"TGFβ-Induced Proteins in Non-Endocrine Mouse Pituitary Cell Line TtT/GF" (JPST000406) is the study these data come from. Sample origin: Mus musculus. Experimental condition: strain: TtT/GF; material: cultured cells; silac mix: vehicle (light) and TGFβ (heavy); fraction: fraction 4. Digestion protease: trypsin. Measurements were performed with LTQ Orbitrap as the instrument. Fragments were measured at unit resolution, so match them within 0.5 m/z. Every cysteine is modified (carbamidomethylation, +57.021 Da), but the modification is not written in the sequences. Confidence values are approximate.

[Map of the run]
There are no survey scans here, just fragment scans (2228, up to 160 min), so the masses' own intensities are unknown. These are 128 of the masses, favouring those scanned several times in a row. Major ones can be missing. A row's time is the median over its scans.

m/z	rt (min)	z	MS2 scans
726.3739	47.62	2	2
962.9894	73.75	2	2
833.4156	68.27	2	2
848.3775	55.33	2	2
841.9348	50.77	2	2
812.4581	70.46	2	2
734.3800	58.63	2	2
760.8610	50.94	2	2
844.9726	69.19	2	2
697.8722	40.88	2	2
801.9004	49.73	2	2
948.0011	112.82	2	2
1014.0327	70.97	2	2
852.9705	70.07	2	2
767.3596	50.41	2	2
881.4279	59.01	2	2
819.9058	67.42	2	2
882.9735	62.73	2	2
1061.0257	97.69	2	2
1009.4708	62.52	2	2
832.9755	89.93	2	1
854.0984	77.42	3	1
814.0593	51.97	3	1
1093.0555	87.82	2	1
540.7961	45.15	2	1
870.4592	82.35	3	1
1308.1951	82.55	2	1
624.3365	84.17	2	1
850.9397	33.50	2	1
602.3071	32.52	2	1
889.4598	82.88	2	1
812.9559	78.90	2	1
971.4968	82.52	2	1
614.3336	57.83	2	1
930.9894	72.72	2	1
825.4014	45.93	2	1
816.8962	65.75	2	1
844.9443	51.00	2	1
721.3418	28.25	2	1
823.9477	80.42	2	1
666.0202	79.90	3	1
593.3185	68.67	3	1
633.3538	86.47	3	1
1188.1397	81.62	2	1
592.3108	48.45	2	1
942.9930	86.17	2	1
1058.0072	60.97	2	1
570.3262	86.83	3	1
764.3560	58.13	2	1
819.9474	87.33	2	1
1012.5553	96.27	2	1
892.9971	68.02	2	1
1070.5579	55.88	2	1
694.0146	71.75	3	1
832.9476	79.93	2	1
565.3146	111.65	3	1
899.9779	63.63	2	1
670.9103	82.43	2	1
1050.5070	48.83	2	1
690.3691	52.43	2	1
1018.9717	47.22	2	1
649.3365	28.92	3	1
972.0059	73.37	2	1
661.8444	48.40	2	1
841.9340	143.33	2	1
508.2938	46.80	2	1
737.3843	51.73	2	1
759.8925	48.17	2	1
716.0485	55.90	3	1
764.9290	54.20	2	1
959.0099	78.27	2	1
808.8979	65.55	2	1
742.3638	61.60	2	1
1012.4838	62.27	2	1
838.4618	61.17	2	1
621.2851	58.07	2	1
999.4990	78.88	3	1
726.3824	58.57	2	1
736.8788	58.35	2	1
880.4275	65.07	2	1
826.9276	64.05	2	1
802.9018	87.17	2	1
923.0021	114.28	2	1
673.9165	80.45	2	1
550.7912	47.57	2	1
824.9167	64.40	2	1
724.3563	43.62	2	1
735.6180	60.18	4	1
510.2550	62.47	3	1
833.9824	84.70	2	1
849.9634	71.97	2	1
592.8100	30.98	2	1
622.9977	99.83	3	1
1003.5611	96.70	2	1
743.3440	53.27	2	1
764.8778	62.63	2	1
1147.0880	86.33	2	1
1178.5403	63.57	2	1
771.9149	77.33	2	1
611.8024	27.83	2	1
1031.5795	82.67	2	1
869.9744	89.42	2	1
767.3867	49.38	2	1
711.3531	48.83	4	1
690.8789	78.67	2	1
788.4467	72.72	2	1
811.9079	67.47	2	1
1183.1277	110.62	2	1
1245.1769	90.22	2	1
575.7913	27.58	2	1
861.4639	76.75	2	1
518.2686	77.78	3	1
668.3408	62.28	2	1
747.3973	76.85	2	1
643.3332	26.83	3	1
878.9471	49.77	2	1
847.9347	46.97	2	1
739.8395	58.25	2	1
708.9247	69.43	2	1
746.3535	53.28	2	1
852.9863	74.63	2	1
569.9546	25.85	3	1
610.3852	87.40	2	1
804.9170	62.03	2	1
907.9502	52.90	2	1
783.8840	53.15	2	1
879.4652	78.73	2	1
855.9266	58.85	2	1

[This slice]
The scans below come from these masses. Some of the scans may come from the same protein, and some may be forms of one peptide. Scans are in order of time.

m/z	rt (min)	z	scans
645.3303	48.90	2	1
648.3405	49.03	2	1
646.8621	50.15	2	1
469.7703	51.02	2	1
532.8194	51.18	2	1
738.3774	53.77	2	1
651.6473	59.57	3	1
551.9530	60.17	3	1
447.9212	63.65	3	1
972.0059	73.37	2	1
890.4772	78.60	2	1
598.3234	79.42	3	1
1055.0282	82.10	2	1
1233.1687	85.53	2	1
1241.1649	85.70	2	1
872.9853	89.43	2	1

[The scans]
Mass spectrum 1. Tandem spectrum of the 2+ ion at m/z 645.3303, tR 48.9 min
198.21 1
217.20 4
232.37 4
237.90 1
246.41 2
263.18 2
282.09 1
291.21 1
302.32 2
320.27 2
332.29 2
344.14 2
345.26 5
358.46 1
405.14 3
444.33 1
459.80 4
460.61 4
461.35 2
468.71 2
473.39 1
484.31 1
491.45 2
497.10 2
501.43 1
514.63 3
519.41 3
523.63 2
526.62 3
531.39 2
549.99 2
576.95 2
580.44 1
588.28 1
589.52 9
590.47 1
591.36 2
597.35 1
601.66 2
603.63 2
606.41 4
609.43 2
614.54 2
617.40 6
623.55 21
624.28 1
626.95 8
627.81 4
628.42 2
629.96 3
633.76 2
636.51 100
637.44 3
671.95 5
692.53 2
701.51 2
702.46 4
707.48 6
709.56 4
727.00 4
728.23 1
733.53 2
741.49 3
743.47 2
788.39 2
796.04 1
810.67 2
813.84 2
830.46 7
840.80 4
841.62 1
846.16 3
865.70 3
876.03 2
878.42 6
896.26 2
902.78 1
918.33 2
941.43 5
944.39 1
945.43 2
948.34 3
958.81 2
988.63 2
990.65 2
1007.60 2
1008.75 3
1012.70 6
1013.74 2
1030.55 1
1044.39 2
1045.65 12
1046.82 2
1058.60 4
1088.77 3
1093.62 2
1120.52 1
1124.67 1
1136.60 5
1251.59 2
Peak assignments: {"232.37": "y2", "345.26": "y3", "589.52": "y5", "702.46": "y6", "1045.65": "y9", "701.51": "b6", "945.43": "b8", "1058.60": "b9", "217.20": "a2", "636.51": "parent-18(2+)", "590.47": "y5 M+1", "1046.82": "y9 M+1"}
Interpretation: MISQQLEDLGR
Certainty: 0.99

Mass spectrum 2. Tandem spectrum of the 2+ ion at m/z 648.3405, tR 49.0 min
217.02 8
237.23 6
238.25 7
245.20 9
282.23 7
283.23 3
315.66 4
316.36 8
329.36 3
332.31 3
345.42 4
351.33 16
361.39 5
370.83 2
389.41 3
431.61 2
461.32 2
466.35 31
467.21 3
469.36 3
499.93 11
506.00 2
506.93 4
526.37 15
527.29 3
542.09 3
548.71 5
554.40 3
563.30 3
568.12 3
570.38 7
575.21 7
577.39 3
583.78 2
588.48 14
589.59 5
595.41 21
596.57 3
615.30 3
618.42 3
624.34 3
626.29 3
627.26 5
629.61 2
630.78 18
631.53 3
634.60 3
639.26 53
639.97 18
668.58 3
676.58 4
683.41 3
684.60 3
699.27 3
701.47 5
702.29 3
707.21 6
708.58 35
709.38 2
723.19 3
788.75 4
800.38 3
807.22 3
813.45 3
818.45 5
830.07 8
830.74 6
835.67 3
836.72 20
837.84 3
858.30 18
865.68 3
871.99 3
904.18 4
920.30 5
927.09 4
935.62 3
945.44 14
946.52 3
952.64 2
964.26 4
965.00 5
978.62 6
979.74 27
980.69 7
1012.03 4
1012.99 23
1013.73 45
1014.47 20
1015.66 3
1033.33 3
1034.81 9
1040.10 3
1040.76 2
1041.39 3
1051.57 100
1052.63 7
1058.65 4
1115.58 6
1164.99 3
Compared with scan 1, the neutral mass is about 6.02 Da heavier. Recurring here: that scan's b6, b8 and b9. Moved by the same mass: scan 1's y2 to 238.25, y3 to 351.33, y5 to 595.41, y6 to 708.58, y9 to 1051.57.
Peak assignments: {"238.25": "y2", "351.33": "y3", "466.35": "y4", "595.41": "y5", "708.58": "y6", "836.72": "y7", "1051.57": "y9", "526.37": "y9(2+)", "245.20": "b2", "332.31": "b3", "588.48": "b5", "701.47": "b6", "945.44": "b8", "1058.65": "b9", "1115.58": "b10", "577.39": "y5-18", "570.38": "b5-18", "683.41": "b6-18", "813.45": "b7-17", "639.26": "parent-18(2+)", "467.21": "y4 M+1", "589.59": "b5 M+1", "596.57": "y5 M+1", "702.29": "b6 M+1", "709.38": "y6 M+1", "837.84": "y7 M+1", "1052.63": "y9 M+1"}
Interpretation: MISQQLEDLGR[+6.0201]
Certainty: 0.99

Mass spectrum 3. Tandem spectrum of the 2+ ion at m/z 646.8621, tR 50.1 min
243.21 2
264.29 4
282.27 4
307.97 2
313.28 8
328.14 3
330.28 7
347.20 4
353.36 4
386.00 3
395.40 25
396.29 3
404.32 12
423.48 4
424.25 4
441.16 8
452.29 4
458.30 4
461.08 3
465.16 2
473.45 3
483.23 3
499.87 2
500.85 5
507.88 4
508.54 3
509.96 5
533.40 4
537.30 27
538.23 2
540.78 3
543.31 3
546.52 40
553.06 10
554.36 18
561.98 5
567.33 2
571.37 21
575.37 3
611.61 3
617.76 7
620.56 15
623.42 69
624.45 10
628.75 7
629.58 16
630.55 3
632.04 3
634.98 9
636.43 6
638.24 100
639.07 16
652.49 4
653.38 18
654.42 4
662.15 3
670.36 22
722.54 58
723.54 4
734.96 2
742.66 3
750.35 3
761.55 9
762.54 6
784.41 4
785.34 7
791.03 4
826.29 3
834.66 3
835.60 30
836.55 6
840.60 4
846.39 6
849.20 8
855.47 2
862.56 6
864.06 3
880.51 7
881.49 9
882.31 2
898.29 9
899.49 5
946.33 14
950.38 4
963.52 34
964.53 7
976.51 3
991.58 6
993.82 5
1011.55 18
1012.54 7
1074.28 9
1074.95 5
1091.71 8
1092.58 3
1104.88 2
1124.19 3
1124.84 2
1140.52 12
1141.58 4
Peak assignments: {"282.27": "y2", "395.40": "y3", "623.42": "y5", "722.54": "y6", "835.60": "y7", "963.52": "y8", "1091.71": "y9", "546.52": "y9(2+)", "330.28": "b3", "458.30": "b4", "571.37": "b5", "670.36": "b6", "785.34": "b7", "898.29": "b8", "1011.55": "b9", "1140.52": "b10", "537.30": "y9-18(2+)", "313.28": "b3-17", "441.16": "b4-17", "554.36": "b5-17", "653.38": "b6-17", "880.51": "b8-18", "881.49": "b8-17", "638.24": "parent-18(2+)", "396.29": "y3 M+1", "624.45": "y5 M+1", "654.42": "b6-17 M+1", "723.54": "y6 M+1", "836.55": "y7 M+1", "882.31": "b8-17 M+1", "899.49": "b8 M+1", "964.53": "y8 M+1", "1012.54": "b9 M+1", "1092.58": "y9 M+1", "1141.58": "b10 M+1"}
Interpretation: SNQQLVDIIEK[+6.0201]
Certainty: 0.99

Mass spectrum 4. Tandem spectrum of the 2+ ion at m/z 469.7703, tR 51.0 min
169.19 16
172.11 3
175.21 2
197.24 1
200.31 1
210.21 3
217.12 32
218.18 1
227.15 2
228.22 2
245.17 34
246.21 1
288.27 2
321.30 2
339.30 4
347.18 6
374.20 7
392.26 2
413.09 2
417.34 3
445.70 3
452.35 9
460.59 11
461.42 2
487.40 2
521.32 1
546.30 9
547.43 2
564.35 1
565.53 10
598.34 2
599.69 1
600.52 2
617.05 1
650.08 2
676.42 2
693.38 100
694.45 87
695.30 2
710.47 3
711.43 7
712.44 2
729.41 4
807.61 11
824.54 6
Peak assignments: {"210.21": "y2", "339.30": "y3", "452.35": "y4", "565.53": "y5", "694.45": "y6", "807.61": "y7", "245.17": "b2", "374.20": "b3", "600.52": "b5", "729.41": "b6", "321.30": "y3-18", "711.43": "b6-18", "217.12": "a2", "460.59": "parent-18(2+)", "695.30": "y6 M+1", "712.44": "b6-18 M+1"}
Interpretation: MLEILEGK[+6.0201]
Certainty: 0.99

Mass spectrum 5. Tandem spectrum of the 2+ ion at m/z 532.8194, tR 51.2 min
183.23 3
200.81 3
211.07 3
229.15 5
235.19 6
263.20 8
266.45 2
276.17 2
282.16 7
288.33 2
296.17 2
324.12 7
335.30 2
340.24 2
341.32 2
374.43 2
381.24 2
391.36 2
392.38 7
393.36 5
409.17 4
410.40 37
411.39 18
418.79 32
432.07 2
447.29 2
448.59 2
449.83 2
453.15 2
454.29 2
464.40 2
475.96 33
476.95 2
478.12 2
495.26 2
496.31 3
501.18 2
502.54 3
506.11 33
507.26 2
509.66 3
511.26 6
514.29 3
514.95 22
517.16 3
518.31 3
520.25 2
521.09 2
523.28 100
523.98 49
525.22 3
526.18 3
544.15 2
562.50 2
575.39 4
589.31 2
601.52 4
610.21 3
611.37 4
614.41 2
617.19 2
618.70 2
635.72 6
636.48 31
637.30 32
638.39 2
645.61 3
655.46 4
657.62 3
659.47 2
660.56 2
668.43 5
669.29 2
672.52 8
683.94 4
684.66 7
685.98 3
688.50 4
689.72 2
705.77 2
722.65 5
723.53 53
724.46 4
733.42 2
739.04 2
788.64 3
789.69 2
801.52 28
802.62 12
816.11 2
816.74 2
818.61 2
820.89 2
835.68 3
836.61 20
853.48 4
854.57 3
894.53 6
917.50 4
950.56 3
Peak assignments: {"282.16": "y2", "410.40": "y3", "523.28": "y4", "636.48": "y5", "723.53": "y6", "836.61": "y7", "418.79": "y7(2+)", "229.15": "b2", "655.46": "b6", "894.53": "b8-18", "523.98": "parent-18(2+)", "724.46": "y6 M+1"}
Interpretation: EVLSLLQEK[+6.0201]
Certainty: 0.99

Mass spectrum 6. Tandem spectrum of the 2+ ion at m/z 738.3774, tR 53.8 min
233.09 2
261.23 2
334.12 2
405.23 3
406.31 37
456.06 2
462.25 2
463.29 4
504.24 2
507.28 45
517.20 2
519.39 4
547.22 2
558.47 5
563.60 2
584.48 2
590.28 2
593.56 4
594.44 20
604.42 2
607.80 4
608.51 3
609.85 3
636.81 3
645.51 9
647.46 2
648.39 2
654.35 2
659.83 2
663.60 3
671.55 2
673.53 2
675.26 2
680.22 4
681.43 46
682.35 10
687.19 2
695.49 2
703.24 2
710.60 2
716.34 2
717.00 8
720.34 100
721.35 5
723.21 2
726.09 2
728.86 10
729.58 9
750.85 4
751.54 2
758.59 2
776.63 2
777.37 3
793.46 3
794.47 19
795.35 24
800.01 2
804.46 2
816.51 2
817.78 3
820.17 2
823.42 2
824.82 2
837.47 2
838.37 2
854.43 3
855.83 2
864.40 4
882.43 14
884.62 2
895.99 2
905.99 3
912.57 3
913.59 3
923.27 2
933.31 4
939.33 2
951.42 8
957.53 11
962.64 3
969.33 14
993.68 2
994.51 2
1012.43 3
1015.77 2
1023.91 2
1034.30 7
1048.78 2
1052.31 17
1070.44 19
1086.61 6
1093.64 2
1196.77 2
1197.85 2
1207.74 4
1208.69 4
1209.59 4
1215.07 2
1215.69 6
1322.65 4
Peak assignments: {"406.31": "y3", "507.28": "y4", "594.44": "y5", "681.43": "y6", "794.47": "y7", "957.53": "y8", "1086.61": "y9", "1215.69": "y10", "608.51": "y10(2+)", "519.39": "b4", "682.35": "b5", "795.35": "b6", "882.43": "b7", "969.33": "b8", "1070.44": "b9", "864.40": "b7-18", "951.42": "b8-18", "654.35": "a5", "854.43": "a7", "729.58": "parent-18(2+)"}
Interpretation: FLEEYLSSTPQR[+6.0201]
Certainty: 0.99

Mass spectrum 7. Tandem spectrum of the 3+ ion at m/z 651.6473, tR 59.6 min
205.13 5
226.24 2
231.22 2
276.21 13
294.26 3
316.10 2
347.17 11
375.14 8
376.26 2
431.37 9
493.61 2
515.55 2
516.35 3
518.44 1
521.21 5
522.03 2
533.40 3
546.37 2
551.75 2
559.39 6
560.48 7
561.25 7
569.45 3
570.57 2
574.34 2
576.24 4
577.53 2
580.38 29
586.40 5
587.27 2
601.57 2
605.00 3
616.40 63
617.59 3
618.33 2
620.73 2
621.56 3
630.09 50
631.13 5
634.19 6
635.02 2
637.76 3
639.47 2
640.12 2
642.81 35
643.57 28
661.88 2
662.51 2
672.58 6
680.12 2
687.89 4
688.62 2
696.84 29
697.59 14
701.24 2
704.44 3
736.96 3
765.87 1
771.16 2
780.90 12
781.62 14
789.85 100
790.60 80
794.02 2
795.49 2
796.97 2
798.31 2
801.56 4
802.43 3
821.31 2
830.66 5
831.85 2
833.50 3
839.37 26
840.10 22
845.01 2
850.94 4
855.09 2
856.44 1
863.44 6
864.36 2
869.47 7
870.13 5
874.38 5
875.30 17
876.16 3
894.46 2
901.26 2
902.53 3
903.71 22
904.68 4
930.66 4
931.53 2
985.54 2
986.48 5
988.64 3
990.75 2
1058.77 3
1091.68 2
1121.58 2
Peak assignments: {"704.44": "y5", "833.50": "y6", "431.37": "y11(3+)", "696.84": "y12(2+)", "789.85": "y13(2+)", "839.37": "y14(2+)", "875.30": "y15(2+)", "903.71": "y16(2+)", "205.13": "b2", "276.21": "b3", "375.14": "b4", "561.25": "b5", "780.90": "y13-18(2+)", "616.40": "b12-18(2+)", "347.17": "a4", "376.26": "b4 M+1"}
Interpretation: FGAVWTGDNTAEWDHLK[+6.0201]
Certainty: 0.99

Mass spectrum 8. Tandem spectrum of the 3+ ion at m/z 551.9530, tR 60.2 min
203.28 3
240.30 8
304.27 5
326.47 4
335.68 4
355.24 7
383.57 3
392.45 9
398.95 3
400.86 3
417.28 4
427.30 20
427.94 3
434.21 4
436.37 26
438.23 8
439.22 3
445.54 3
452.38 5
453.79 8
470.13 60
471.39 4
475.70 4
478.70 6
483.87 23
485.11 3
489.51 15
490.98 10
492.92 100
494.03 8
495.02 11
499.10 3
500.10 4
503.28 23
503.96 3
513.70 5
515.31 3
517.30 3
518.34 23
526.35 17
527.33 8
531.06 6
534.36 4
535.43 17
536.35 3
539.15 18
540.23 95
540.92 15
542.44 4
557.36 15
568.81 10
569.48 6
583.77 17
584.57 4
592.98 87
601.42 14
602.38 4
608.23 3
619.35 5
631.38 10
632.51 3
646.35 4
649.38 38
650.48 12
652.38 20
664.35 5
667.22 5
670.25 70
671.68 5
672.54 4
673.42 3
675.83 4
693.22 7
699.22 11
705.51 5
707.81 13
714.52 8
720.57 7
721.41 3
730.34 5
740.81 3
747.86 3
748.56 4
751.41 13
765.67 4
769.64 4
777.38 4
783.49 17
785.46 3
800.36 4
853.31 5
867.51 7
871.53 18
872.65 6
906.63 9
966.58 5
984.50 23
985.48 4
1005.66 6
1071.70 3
Peak assignments: {"240.30": "y2", "355.24": "y3", "470.13": "y4", "557.36": "y5", "670.25": "y6", "783.49": "y7", "392.45": "y7(2+)", "503.28": "y14(3+)", "515.31": "b4", "800.36": "b7", "871.53": "b8", "436.37": "b8(2+)", "984.50": "b9", "492.92": "b9(2+)", "592.98": "b11(2+)", "707.81": "b13(2+)", "751.41": "b14(2+)", "652.38": "y6-18", "427.30": "b8-18(2+)", "483.87": "b9-18(2+)", "583.77": "b11-18(2+)", "540.23": "b10-18(2+) or y5-17", "872.65": "b8 M+1", "985.48": "b9 M+1"}
Interpretation: FHTEALTALLSDDSK[+6.0201]
Certainty: 0.99

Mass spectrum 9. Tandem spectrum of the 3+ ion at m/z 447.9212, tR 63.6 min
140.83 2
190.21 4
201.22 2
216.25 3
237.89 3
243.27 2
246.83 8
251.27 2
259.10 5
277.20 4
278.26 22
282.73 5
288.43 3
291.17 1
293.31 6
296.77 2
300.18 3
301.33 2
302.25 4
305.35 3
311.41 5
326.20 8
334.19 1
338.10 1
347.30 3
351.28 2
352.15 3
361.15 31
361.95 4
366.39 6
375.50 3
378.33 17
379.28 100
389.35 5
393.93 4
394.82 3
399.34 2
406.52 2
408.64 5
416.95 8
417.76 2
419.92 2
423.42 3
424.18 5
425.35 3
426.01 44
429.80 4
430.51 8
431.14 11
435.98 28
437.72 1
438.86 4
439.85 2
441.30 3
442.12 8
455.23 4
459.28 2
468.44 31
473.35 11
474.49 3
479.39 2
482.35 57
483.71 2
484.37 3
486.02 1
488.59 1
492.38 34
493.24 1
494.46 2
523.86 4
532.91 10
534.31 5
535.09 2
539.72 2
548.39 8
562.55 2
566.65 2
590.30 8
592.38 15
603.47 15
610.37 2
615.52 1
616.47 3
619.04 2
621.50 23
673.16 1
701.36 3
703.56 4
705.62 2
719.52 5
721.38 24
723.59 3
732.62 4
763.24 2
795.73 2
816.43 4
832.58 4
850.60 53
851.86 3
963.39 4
Peak assignments: {"278.26": "y2", "379.28": "y3", "492.38": "y4", "621.50": "y5", "311.41": "y5(2+)", "479.39": "b4", "592.38": "b5", "721.38": "b6", "361.15": "b6(2+)", "850.60": "b7", "426.01": "b7(2+)", "482.35": "b8(2+)", "532.91": "b9(2+)", "603.47": "y5-18", "416.95": "b7-18(2+)", "473.35": "b8-18(2+)", "201.22": "a2", "442.12": "parent-18(3+)", "493.24": "y4 M+1"}
Interpretation: DLHLLEEITPR[+6.0201]
Certainty: 0.99

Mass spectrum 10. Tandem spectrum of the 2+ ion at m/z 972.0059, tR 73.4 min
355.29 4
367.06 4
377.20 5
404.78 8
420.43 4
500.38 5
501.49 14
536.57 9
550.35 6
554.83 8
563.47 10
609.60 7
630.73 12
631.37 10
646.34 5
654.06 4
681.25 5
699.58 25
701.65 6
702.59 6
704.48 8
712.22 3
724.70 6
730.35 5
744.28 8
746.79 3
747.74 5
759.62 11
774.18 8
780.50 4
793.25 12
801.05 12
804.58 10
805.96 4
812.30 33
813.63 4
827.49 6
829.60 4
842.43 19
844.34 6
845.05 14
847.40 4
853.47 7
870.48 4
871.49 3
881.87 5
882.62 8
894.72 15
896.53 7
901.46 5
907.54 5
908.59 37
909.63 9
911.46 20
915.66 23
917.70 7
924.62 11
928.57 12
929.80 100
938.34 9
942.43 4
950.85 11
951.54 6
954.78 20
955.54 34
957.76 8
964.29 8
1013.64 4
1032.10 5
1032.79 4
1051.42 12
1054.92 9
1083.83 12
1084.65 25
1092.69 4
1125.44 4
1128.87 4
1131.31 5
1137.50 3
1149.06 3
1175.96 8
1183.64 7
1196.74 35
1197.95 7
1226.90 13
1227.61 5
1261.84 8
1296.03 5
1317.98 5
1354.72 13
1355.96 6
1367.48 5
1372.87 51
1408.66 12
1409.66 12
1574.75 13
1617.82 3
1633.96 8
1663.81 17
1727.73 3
Peak assignments: {"699.58": "y5", "812.30": "y6", "911.46": "y7", "1083.83": "y9", "1196.74": "y10", "1408.66": "y12", "1032.79": "b10", "1372.87": "b13", "1633.96": "b15", "951.54": "y8-17", "631.37": "b6-17", "730.35": "b7-17", "957.76": "b9-18", "1226.90": "b12-18", "1354.72": "b13-18", "1409.66": "y12 M+1"}
Interpretation: TYGNVLVLDGVIQCTER[+6.0201]
Certainty: 0.99

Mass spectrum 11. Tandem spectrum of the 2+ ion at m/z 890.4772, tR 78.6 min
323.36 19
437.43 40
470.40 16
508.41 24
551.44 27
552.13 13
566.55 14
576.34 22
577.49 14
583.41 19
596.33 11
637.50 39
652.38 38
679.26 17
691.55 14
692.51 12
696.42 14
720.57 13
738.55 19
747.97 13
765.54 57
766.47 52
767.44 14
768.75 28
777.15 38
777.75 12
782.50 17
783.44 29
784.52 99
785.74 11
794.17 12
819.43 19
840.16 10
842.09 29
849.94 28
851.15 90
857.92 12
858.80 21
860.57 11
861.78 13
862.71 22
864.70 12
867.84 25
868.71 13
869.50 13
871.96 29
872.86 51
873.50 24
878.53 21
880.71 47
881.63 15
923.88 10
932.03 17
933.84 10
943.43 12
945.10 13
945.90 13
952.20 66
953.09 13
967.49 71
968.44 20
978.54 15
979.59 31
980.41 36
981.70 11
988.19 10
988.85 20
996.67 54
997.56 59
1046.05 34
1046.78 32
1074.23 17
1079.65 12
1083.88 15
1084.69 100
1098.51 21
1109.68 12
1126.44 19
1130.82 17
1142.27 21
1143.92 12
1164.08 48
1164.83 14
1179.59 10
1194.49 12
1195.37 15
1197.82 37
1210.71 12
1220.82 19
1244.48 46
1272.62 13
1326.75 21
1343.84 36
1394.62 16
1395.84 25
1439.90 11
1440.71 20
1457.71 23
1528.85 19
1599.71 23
Peak assignments: {"323.36": "y3", "437.43": "y4", "508.41": "y5", "637.50": "y6", "784.52": "y7", "997.56": "y9", "1084.69": "y10", "1197.82": "y11", "1326.75": "y12", "777.75": "y14(2+)", "583.41": "b5", "696.42": "b6", "996.67": "b9", "1343.84": "b12", "1528.85": "b14", "566.55": "b5-17", "765.54": "b7-18", "1439.90": "b13-18"}
Interpretation: LIINELSNVM[+15.9949]EANAAR[+6.0201]
Certainty: 0.99

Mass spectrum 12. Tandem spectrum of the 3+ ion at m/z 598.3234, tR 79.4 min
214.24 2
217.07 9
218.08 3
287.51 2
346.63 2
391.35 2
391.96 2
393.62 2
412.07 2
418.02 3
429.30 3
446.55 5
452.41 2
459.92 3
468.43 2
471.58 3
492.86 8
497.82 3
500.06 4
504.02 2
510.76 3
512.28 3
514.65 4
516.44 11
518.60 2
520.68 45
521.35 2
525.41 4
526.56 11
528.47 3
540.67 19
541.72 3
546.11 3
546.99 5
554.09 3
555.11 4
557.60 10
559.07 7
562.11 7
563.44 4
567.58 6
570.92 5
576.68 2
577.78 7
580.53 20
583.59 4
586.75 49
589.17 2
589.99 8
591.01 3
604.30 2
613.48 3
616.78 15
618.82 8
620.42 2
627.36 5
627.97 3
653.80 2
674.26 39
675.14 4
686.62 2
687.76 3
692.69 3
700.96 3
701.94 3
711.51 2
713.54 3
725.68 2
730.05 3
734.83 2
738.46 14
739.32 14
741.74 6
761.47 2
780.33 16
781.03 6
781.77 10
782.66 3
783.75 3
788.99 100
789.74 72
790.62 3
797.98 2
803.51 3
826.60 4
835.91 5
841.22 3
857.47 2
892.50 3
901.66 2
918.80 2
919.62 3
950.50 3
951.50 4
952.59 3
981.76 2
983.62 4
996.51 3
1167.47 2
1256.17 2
Peak assignments: {"781.77": "y6", "516.44": "y8(2+)", "616.78": "y10(2+)", "674.26": "y11(2+)", "738.46": "y12(2+)", "492.86": "y12(3+)", "788.99": "y13(2+)", "526.56": "y13(3+)", "217.07": "b2", "520.68": "y13-18(3+) or y13-17(3+)", "780.33": "y13-18(2+) or y13-17(2+)", "782.66": "y6 M+1"}
Interpretation: SETEDSILHQLFIVR[+6.0201]
Certainty: 0.99

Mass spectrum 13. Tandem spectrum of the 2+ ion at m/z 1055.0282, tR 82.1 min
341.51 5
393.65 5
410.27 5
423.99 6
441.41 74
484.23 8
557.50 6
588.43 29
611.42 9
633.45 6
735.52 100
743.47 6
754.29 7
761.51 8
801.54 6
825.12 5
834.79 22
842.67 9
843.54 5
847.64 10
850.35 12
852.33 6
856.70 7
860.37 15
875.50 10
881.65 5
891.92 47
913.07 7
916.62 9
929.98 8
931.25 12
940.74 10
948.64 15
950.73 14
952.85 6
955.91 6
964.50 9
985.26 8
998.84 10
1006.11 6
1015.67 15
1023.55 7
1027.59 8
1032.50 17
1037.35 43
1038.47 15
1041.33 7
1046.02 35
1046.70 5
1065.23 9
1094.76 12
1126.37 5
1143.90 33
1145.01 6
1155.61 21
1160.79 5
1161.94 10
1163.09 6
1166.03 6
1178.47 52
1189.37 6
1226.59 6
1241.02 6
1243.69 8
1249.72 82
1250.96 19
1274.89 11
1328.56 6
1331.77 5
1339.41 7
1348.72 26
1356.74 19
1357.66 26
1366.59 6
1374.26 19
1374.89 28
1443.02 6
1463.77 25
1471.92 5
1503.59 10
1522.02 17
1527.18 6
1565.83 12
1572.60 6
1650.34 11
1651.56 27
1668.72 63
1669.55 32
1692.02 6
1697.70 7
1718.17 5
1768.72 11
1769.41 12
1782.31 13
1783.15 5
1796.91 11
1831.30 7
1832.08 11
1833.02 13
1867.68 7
Peak assignments: {"441.41": "y3", "588.43": "y4", "735.52": "y5", "834.79": "y6", "948.64": "y7", "1178.47": "y9", "1249.72": "y10", "1348.72": "y11", "1463.77": "y12", "1768.72": "y15", "761.51": "b7", "860.37": "b8", "1374.89": "b13", "1522.02": "b14", "1668.72": "b15", "1832.08": "b16", "1160.79": "y9-18", "1331.77": "y11-17", "410.27": "b4-18", "743.47": "b7-18", "842.67": "b8-18", "1356.74": "b13-18", "1357.66": "b13-17", "1032.50": "y8-17 or a10", "1046.02": "parent-18(2+)", "1669.55": "b15 M+1", "1833.02": "b16 M+1"}
Interpretation: QLVSSMDVAETNVFFYPR[+6.0201]
Certainty: 0.98

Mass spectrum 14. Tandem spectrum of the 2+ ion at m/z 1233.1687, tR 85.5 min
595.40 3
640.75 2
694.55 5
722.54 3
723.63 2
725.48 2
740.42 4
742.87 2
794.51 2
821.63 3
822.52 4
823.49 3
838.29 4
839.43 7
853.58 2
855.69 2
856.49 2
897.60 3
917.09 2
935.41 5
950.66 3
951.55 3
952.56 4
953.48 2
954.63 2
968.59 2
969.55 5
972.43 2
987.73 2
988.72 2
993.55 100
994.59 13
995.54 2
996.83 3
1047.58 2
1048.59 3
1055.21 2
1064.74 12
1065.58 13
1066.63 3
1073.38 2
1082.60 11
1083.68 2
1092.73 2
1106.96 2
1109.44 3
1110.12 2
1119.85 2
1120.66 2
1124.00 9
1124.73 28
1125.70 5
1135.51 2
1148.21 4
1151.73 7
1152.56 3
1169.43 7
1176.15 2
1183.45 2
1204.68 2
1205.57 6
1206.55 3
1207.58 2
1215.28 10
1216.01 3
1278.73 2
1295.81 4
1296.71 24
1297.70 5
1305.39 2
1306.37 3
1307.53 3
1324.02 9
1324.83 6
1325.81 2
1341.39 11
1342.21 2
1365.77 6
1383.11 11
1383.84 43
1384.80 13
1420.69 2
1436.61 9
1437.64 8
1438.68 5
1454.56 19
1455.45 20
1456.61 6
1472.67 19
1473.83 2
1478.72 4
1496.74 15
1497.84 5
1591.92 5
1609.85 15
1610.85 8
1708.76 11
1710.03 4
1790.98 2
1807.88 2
Peak assignments: {"595.40": "y5", "694.55": "y6", "993.55": "y9", "1124.73": "y10", "1296.71": "y12", "1383.84": "y13", "1496.74": "y14", "1609.85": "y15", "1708.76": "y16", "1807.88": "y17", "856.49": "b8", "969.55": "b9", "1082.60": "b10", "1472.67": "b14", "1278.73": "y12-18", "1365.77": "y13-18", "1478.72": "y14-18", "1591.92": "y15-18", "740.42": "b7-17", "838.29": "b8-18", "839.43": "b8-17", "952.56": "b9-17", "1064.74": "b10-18", "1065.58": "b10-17", "1151.73": "b11-18", "1454.56": "b14-18", "953.48": "b9-17 M+1", "994.59": "y9 M+1", "1066.63": "b10-17 M+1", "1083.68": "b10 M+1", "1125.70": "y10 M+1", "1297.70": "y12 M+1", "1384.80": "y13 M+1", "1473.83": "b14 M+1", "1497.84": "y14 M+1", "1610.85": "y15 M+1"}
Interpretation: LNSNTQVVLLSATMPSDVLEVTK[+6.0201]
Certainty: 0.99

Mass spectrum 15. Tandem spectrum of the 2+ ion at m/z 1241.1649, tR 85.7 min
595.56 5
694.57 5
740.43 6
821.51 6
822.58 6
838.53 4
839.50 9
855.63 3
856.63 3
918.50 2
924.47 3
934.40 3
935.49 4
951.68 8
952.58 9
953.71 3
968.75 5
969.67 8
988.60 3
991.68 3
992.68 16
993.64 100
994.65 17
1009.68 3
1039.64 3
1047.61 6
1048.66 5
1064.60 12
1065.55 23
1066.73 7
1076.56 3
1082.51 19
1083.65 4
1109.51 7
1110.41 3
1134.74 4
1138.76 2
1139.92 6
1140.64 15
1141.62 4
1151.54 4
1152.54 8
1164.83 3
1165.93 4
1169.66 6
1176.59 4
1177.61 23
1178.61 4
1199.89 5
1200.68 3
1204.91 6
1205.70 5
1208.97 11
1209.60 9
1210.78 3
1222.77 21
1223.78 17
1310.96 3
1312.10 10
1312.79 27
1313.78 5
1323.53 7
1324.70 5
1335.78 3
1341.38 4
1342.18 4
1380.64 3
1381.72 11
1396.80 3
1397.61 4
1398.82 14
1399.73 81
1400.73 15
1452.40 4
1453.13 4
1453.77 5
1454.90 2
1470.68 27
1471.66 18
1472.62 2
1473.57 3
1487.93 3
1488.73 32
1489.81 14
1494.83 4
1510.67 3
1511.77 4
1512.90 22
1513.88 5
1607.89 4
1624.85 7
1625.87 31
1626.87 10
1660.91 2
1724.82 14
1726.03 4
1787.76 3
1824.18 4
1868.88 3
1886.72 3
Against scan 14, the neutral mass is about 15.99 Da heavier. Shared peaks include that scan's b8, b9, b10, y5, y6 and y9. Shifted by that mass: scan 14's b14 to 1488.73, y10 to 1140.64, y12 to 1312.79, y13 to 1399.73, y14 to 1512.90.
Peak assignments: {"595.56": "y5", "694.57": "y6", "993.64": "y9", "1140.64": "y10", "1312.79": "y12", "1399.73": "y13", "1512.90": "y14", "1625.87": "y15", "1724.82": "y16", "856.63": "b8", "969.67": "b9", "1082.51": "b10", "1169.66": "b11", "1488.73": "b14", "1787.76": "b17", "1381.72": "y13-18", "1494.83": "y14-18", "1607.89": "y15-18", "740.43": "b7-17", "838.53": "b8-18", "839.50": "b8-17", "951.68": "b9-18", "952.58": "b9-17", "1064.60": "b10-18", "1065.55": "b10-17", "1152.54": "b11-17", "1222.77": "b12-18", "1470.68": "b14-18", "1868.88": "b18-18", "953.71": "b9-17 M+1", "994.65": "y9 M+1", "1066.73": "b10-17 M+1", "1083.65": "b10 M+1", "1141.62": "y10 M+1", "1223.78": "b12-18 M+1", "1400.73": "y13 M+1", "1471.66": "b14-18 M+1", "1489.81": "b14 M+1", "1513.88": "y14 M+1", "1626.87": "y15 M+1"}
Interpretation: LNSNTQVVLLSATM[+15.9949]PSDVLEVTK[+6.0201]
Certainty: 0.99

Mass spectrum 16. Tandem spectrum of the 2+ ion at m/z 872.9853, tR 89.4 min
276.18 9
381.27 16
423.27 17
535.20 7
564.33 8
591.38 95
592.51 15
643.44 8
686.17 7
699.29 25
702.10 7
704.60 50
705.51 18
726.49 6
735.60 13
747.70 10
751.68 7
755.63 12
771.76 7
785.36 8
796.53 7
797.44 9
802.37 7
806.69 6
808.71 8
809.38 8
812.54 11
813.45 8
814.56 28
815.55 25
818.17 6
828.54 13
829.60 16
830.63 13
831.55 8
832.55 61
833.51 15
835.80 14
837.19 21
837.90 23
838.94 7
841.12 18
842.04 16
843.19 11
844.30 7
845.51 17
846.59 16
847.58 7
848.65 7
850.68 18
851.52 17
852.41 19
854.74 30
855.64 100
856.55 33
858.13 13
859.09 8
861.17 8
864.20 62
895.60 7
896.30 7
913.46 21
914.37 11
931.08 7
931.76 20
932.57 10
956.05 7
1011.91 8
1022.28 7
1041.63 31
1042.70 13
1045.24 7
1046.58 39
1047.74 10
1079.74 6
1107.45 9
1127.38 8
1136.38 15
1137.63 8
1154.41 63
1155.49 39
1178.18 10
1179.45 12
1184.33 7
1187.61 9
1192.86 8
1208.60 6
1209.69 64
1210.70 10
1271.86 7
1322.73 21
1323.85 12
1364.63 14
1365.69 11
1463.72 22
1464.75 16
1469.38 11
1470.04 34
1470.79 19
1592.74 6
Peak assignments: {"381.27": "y3", "591.38": "y5", "704.60": "y6", "832.55": "y7", "931.76": "y8", "1046.58": "y9", "1209.69": "y10", "1322.73": "y11", "1470.04": "y12", "735.60": "y12(2+)", "276.18": "b2", "423.27": "b3", "699.29": "b5", "913.46": "b7", "1041.63": "b8", "1154.41": "b9", "1364.63": "b11", "1463.72": "b12", "1592.74": "b13", "726.49": "y12-18(2+)", "796.53": "b6-18", "797.44": "b6-17", "895.60": "b7-18", "896.30": "b7-17", "1137.63": "b9-17", "814.56": "b6 or y7-18", "864.20": "parent-18(2+)", "592.51": "y5 M+1", "705.51": "y6 M+1", "833.51": "y7 M+1", "914.37": "b7 M+1", "932.57": "y8 M+1", "1042.70": "b8 M+1", "1047.74": "y9 M+1", "1155.49": "b9 M+1", "1210.70": "y10 M+1", "1323.85": "y11 M+1", "1365.69": "b11 M+1", "1464.75": "b12 M+1"}
Interpretation: FQFLYDVQLPIVEK[+6.0201]
Certainty: 0.99

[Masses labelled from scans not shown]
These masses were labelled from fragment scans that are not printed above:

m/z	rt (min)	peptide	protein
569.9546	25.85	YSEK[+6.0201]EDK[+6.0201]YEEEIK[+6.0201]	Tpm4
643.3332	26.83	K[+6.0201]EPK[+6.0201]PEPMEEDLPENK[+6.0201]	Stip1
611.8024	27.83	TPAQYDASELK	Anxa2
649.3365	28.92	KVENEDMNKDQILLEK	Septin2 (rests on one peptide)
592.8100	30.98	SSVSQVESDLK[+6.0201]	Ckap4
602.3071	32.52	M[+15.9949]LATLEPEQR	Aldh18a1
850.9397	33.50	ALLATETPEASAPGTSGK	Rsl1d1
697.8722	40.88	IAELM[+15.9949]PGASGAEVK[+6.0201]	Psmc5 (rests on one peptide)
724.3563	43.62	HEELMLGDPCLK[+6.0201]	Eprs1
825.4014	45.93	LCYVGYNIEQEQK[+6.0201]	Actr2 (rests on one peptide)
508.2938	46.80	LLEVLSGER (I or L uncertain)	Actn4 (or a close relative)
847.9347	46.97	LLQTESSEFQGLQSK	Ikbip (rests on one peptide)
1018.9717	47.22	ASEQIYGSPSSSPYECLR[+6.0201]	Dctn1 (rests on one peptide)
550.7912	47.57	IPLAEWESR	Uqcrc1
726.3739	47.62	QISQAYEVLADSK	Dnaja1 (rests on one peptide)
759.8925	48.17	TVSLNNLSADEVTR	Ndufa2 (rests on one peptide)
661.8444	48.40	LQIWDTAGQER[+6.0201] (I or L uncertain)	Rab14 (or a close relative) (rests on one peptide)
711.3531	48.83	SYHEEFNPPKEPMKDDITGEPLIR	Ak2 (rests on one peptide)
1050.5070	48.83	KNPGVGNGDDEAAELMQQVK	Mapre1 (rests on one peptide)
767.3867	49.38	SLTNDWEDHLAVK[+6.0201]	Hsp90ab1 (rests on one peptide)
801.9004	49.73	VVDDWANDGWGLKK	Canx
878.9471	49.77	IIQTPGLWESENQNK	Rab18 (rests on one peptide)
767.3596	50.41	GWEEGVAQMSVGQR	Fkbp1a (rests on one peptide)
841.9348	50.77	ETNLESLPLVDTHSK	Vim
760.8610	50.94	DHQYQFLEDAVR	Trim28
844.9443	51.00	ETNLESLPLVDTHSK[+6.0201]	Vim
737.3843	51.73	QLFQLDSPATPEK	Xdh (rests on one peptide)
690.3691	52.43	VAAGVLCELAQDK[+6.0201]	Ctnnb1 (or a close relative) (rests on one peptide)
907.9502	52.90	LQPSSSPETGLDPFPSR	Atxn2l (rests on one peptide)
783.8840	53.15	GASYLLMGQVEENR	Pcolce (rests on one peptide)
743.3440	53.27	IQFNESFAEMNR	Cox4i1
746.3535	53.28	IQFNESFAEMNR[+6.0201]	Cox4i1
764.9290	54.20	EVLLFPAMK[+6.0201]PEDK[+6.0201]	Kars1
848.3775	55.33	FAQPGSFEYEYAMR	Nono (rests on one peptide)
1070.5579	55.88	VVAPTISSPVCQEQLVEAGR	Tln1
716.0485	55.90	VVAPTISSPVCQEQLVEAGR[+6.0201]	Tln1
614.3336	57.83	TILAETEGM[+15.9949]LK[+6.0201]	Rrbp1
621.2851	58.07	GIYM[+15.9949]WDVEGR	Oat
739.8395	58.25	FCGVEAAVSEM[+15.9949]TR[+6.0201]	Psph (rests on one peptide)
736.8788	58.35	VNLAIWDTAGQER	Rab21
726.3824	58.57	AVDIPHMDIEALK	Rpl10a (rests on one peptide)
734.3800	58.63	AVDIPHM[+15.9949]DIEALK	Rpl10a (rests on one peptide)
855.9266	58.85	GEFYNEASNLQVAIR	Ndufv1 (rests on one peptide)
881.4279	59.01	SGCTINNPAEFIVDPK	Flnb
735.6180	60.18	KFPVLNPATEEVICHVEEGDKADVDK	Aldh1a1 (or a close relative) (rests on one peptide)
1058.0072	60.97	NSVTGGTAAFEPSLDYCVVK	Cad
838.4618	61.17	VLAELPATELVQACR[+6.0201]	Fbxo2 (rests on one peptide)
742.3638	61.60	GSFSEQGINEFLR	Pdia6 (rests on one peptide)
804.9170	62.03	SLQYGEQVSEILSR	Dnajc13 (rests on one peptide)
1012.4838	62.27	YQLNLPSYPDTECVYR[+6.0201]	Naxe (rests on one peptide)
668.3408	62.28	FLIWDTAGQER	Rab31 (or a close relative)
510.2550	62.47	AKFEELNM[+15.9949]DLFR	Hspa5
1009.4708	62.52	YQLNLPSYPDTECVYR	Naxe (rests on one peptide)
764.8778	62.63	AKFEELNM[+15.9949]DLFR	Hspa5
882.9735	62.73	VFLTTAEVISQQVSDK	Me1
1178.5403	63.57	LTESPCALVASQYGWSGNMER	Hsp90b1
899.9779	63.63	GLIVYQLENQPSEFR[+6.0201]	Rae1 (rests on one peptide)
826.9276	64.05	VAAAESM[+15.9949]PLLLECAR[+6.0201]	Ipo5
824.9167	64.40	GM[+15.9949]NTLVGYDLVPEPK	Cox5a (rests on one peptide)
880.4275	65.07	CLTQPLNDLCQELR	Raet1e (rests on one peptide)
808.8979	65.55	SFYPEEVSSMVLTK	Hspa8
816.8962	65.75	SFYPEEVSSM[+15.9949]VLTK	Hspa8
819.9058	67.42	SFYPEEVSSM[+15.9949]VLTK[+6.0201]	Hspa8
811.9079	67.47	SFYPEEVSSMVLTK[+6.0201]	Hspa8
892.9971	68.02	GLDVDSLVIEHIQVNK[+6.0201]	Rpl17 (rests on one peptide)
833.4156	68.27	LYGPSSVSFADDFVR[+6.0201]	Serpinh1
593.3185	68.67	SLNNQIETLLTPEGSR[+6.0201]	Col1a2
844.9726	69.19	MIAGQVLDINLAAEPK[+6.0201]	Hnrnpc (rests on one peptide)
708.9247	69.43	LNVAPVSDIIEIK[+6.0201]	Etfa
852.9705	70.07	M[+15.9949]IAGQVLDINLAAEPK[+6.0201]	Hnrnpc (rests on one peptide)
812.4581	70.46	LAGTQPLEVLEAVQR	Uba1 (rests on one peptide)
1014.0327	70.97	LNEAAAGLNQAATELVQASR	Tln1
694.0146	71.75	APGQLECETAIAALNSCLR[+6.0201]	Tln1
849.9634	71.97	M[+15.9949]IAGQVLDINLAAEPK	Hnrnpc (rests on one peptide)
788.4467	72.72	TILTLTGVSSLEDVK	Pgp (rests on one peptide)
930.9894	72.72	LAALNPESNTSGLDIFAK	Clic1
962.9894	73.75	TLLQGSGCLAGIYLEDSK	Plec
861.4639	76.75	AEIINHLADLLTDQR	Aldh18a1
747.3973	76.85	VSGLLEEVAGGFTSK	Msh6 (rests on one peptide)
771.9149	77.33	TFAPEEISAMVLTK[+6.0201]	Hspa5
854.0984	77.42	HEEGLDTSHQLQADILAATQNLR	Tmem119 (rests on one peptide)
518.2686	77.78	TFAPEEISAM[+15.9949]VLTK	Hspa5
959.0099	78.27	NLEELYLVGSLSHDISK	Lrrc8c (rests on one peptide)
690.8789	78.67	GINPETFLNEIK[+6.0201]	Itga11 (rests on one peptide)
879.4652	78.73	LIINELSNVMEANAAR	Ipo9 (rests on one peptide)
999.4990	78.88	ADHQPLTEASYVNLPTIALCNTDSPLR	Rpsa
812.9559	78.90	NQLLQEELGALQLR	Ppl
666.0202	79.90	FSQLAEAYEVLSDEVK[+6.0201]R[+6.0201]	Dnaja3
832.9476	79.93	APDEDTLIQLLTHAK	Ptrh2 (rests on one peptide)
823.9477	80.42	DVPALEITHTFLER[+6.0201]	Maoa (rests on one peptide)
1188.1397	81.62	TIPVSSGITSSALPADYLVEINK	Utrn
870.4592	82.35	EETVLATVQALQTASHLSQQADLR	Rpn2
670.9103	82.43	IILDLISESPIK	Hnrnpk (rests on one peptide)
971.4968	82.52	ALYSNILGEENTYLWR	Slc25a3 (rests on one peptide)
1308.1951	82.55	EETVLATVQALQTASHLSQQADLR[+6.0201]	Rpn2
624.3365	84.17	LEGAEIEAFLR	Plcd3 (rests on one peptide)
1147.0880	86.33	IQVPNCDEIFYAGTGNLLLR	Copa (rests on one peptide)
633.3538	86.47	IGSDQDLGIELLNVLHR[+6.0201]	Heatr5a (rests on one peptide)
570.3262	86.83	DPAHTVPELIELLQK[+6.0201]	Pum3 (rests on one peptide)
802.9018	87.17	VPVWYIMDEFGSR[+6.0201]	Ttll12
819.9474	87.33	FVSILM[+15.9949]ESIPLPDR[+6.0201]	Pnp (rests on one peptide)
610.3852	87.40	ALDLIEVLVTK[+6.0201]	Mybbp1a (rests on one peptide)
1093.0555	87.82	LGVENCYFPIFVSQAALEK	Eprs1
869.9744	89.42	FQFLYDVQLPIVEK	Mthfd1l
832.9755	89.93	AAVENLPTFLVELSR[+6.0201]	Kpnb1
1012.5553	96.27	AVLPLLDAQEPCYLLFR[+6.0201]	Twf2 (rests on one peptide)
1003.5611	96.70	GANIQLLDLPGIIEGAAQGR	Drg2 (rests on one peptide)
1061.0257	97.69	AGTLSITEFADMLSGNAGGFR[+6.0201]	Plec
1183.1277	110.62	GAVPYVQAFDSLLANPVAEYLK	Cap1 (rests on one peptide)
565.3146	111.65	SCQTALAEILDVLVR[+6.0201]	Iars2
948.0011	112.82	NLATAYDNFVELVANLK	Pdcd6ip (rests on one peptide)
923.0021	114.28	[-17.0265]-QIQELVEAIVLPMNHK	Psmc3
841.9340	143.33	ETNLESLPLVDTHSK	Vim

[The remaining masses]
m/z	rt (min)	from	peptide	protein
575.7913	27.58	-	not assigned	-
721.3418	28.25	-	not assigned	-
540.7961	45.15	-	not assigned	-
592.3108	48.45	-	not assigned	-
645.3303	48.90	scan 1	MISQQLEDLGR	Utrn
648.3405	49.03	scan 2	MISQQLEDLGR[+6.0201]	Utrn
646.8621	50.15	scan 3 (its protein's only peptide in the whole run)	SNQQLVDIIEK[+6.0201]	Psme3 (rests on one peptide)
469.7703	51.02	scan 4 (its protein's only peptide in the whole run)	MLEILEGK[+6.0201]	Eif4g2 (rests on one peptide)
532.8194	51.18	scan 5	EVLSLLQEK[+6.0201]	Mthfd1l
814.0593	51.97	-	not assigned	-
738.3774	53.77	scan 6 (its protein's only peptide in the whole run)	FLEEYLSSTPQR[+6.0201]	Dad1 (rests on one peptide)
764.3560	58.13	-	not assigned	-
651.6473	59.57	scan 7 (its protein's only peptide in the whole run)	FGAVWTGDNTAEWDHLK[+6.0201]	Ganab (rests on one peptide)
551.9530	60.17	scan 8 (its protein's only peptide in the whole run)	FHTEALTALLSDDSK[+6.0201]	Etf1 (rests on one peptide)
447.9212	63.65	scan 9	DLHLLEEITPR[+6.0201]	Utrn
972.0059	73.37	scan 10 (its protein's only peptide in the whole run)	TYGNVLVLDGVIQCTER[+6.0201]	Srm (rests on one peptide)
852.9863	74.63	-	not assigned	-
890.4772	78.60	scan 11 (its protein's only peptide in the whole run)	LIINELSNVM[+15.9949]EANAAR[+6.0201]	Ipo9 (rests on one peptide)
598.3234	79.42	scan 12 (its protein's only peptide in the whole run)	SETEDSILHQLFIVR[+6.0201]	Appl1 (rests on one peptide)
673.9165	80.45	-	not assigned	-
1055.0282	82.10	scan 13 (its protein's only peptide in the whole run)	QLVSSMDVAETNVFFYPR[+6.0201]	Sec24c (rests on one peptide)
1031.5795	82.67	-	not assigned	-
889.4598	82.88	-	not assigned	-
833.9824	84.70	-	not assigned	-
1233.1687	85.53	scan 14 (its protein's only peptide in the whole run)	LNSNTQVVLLSATMPSDVLEVTK[+6.0201]	Eif4a1 (rests on one peptide)
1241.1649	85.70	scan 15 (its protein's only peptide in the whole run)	LNSNTQVVLLSATM[+15.9949]PSDVLEVTK[+6.0201]	Eif4a1 (rests on one peptide)
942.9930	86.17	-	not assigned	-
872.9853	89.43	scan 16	FQFLYDVQLPIVEK[+6.0201]	Mthfd1l
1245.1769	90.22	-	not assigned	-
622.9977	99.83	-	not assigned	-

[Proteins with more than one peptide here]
- Scans 1, 2 and 9: 2 peptides of Utrophin (Utrn, E9Q6R7). These scans cover residues 782-792 and 1007-1017 of its 3430 residues.
- Scans 5 and 16: 2 peptides of Monofunctional C1-tetrahydrofolate synthase, mitochondrial (Mthfd1l, Q3V3R1). These scans cover residues 83-91 and 854-867 of its 977 residues.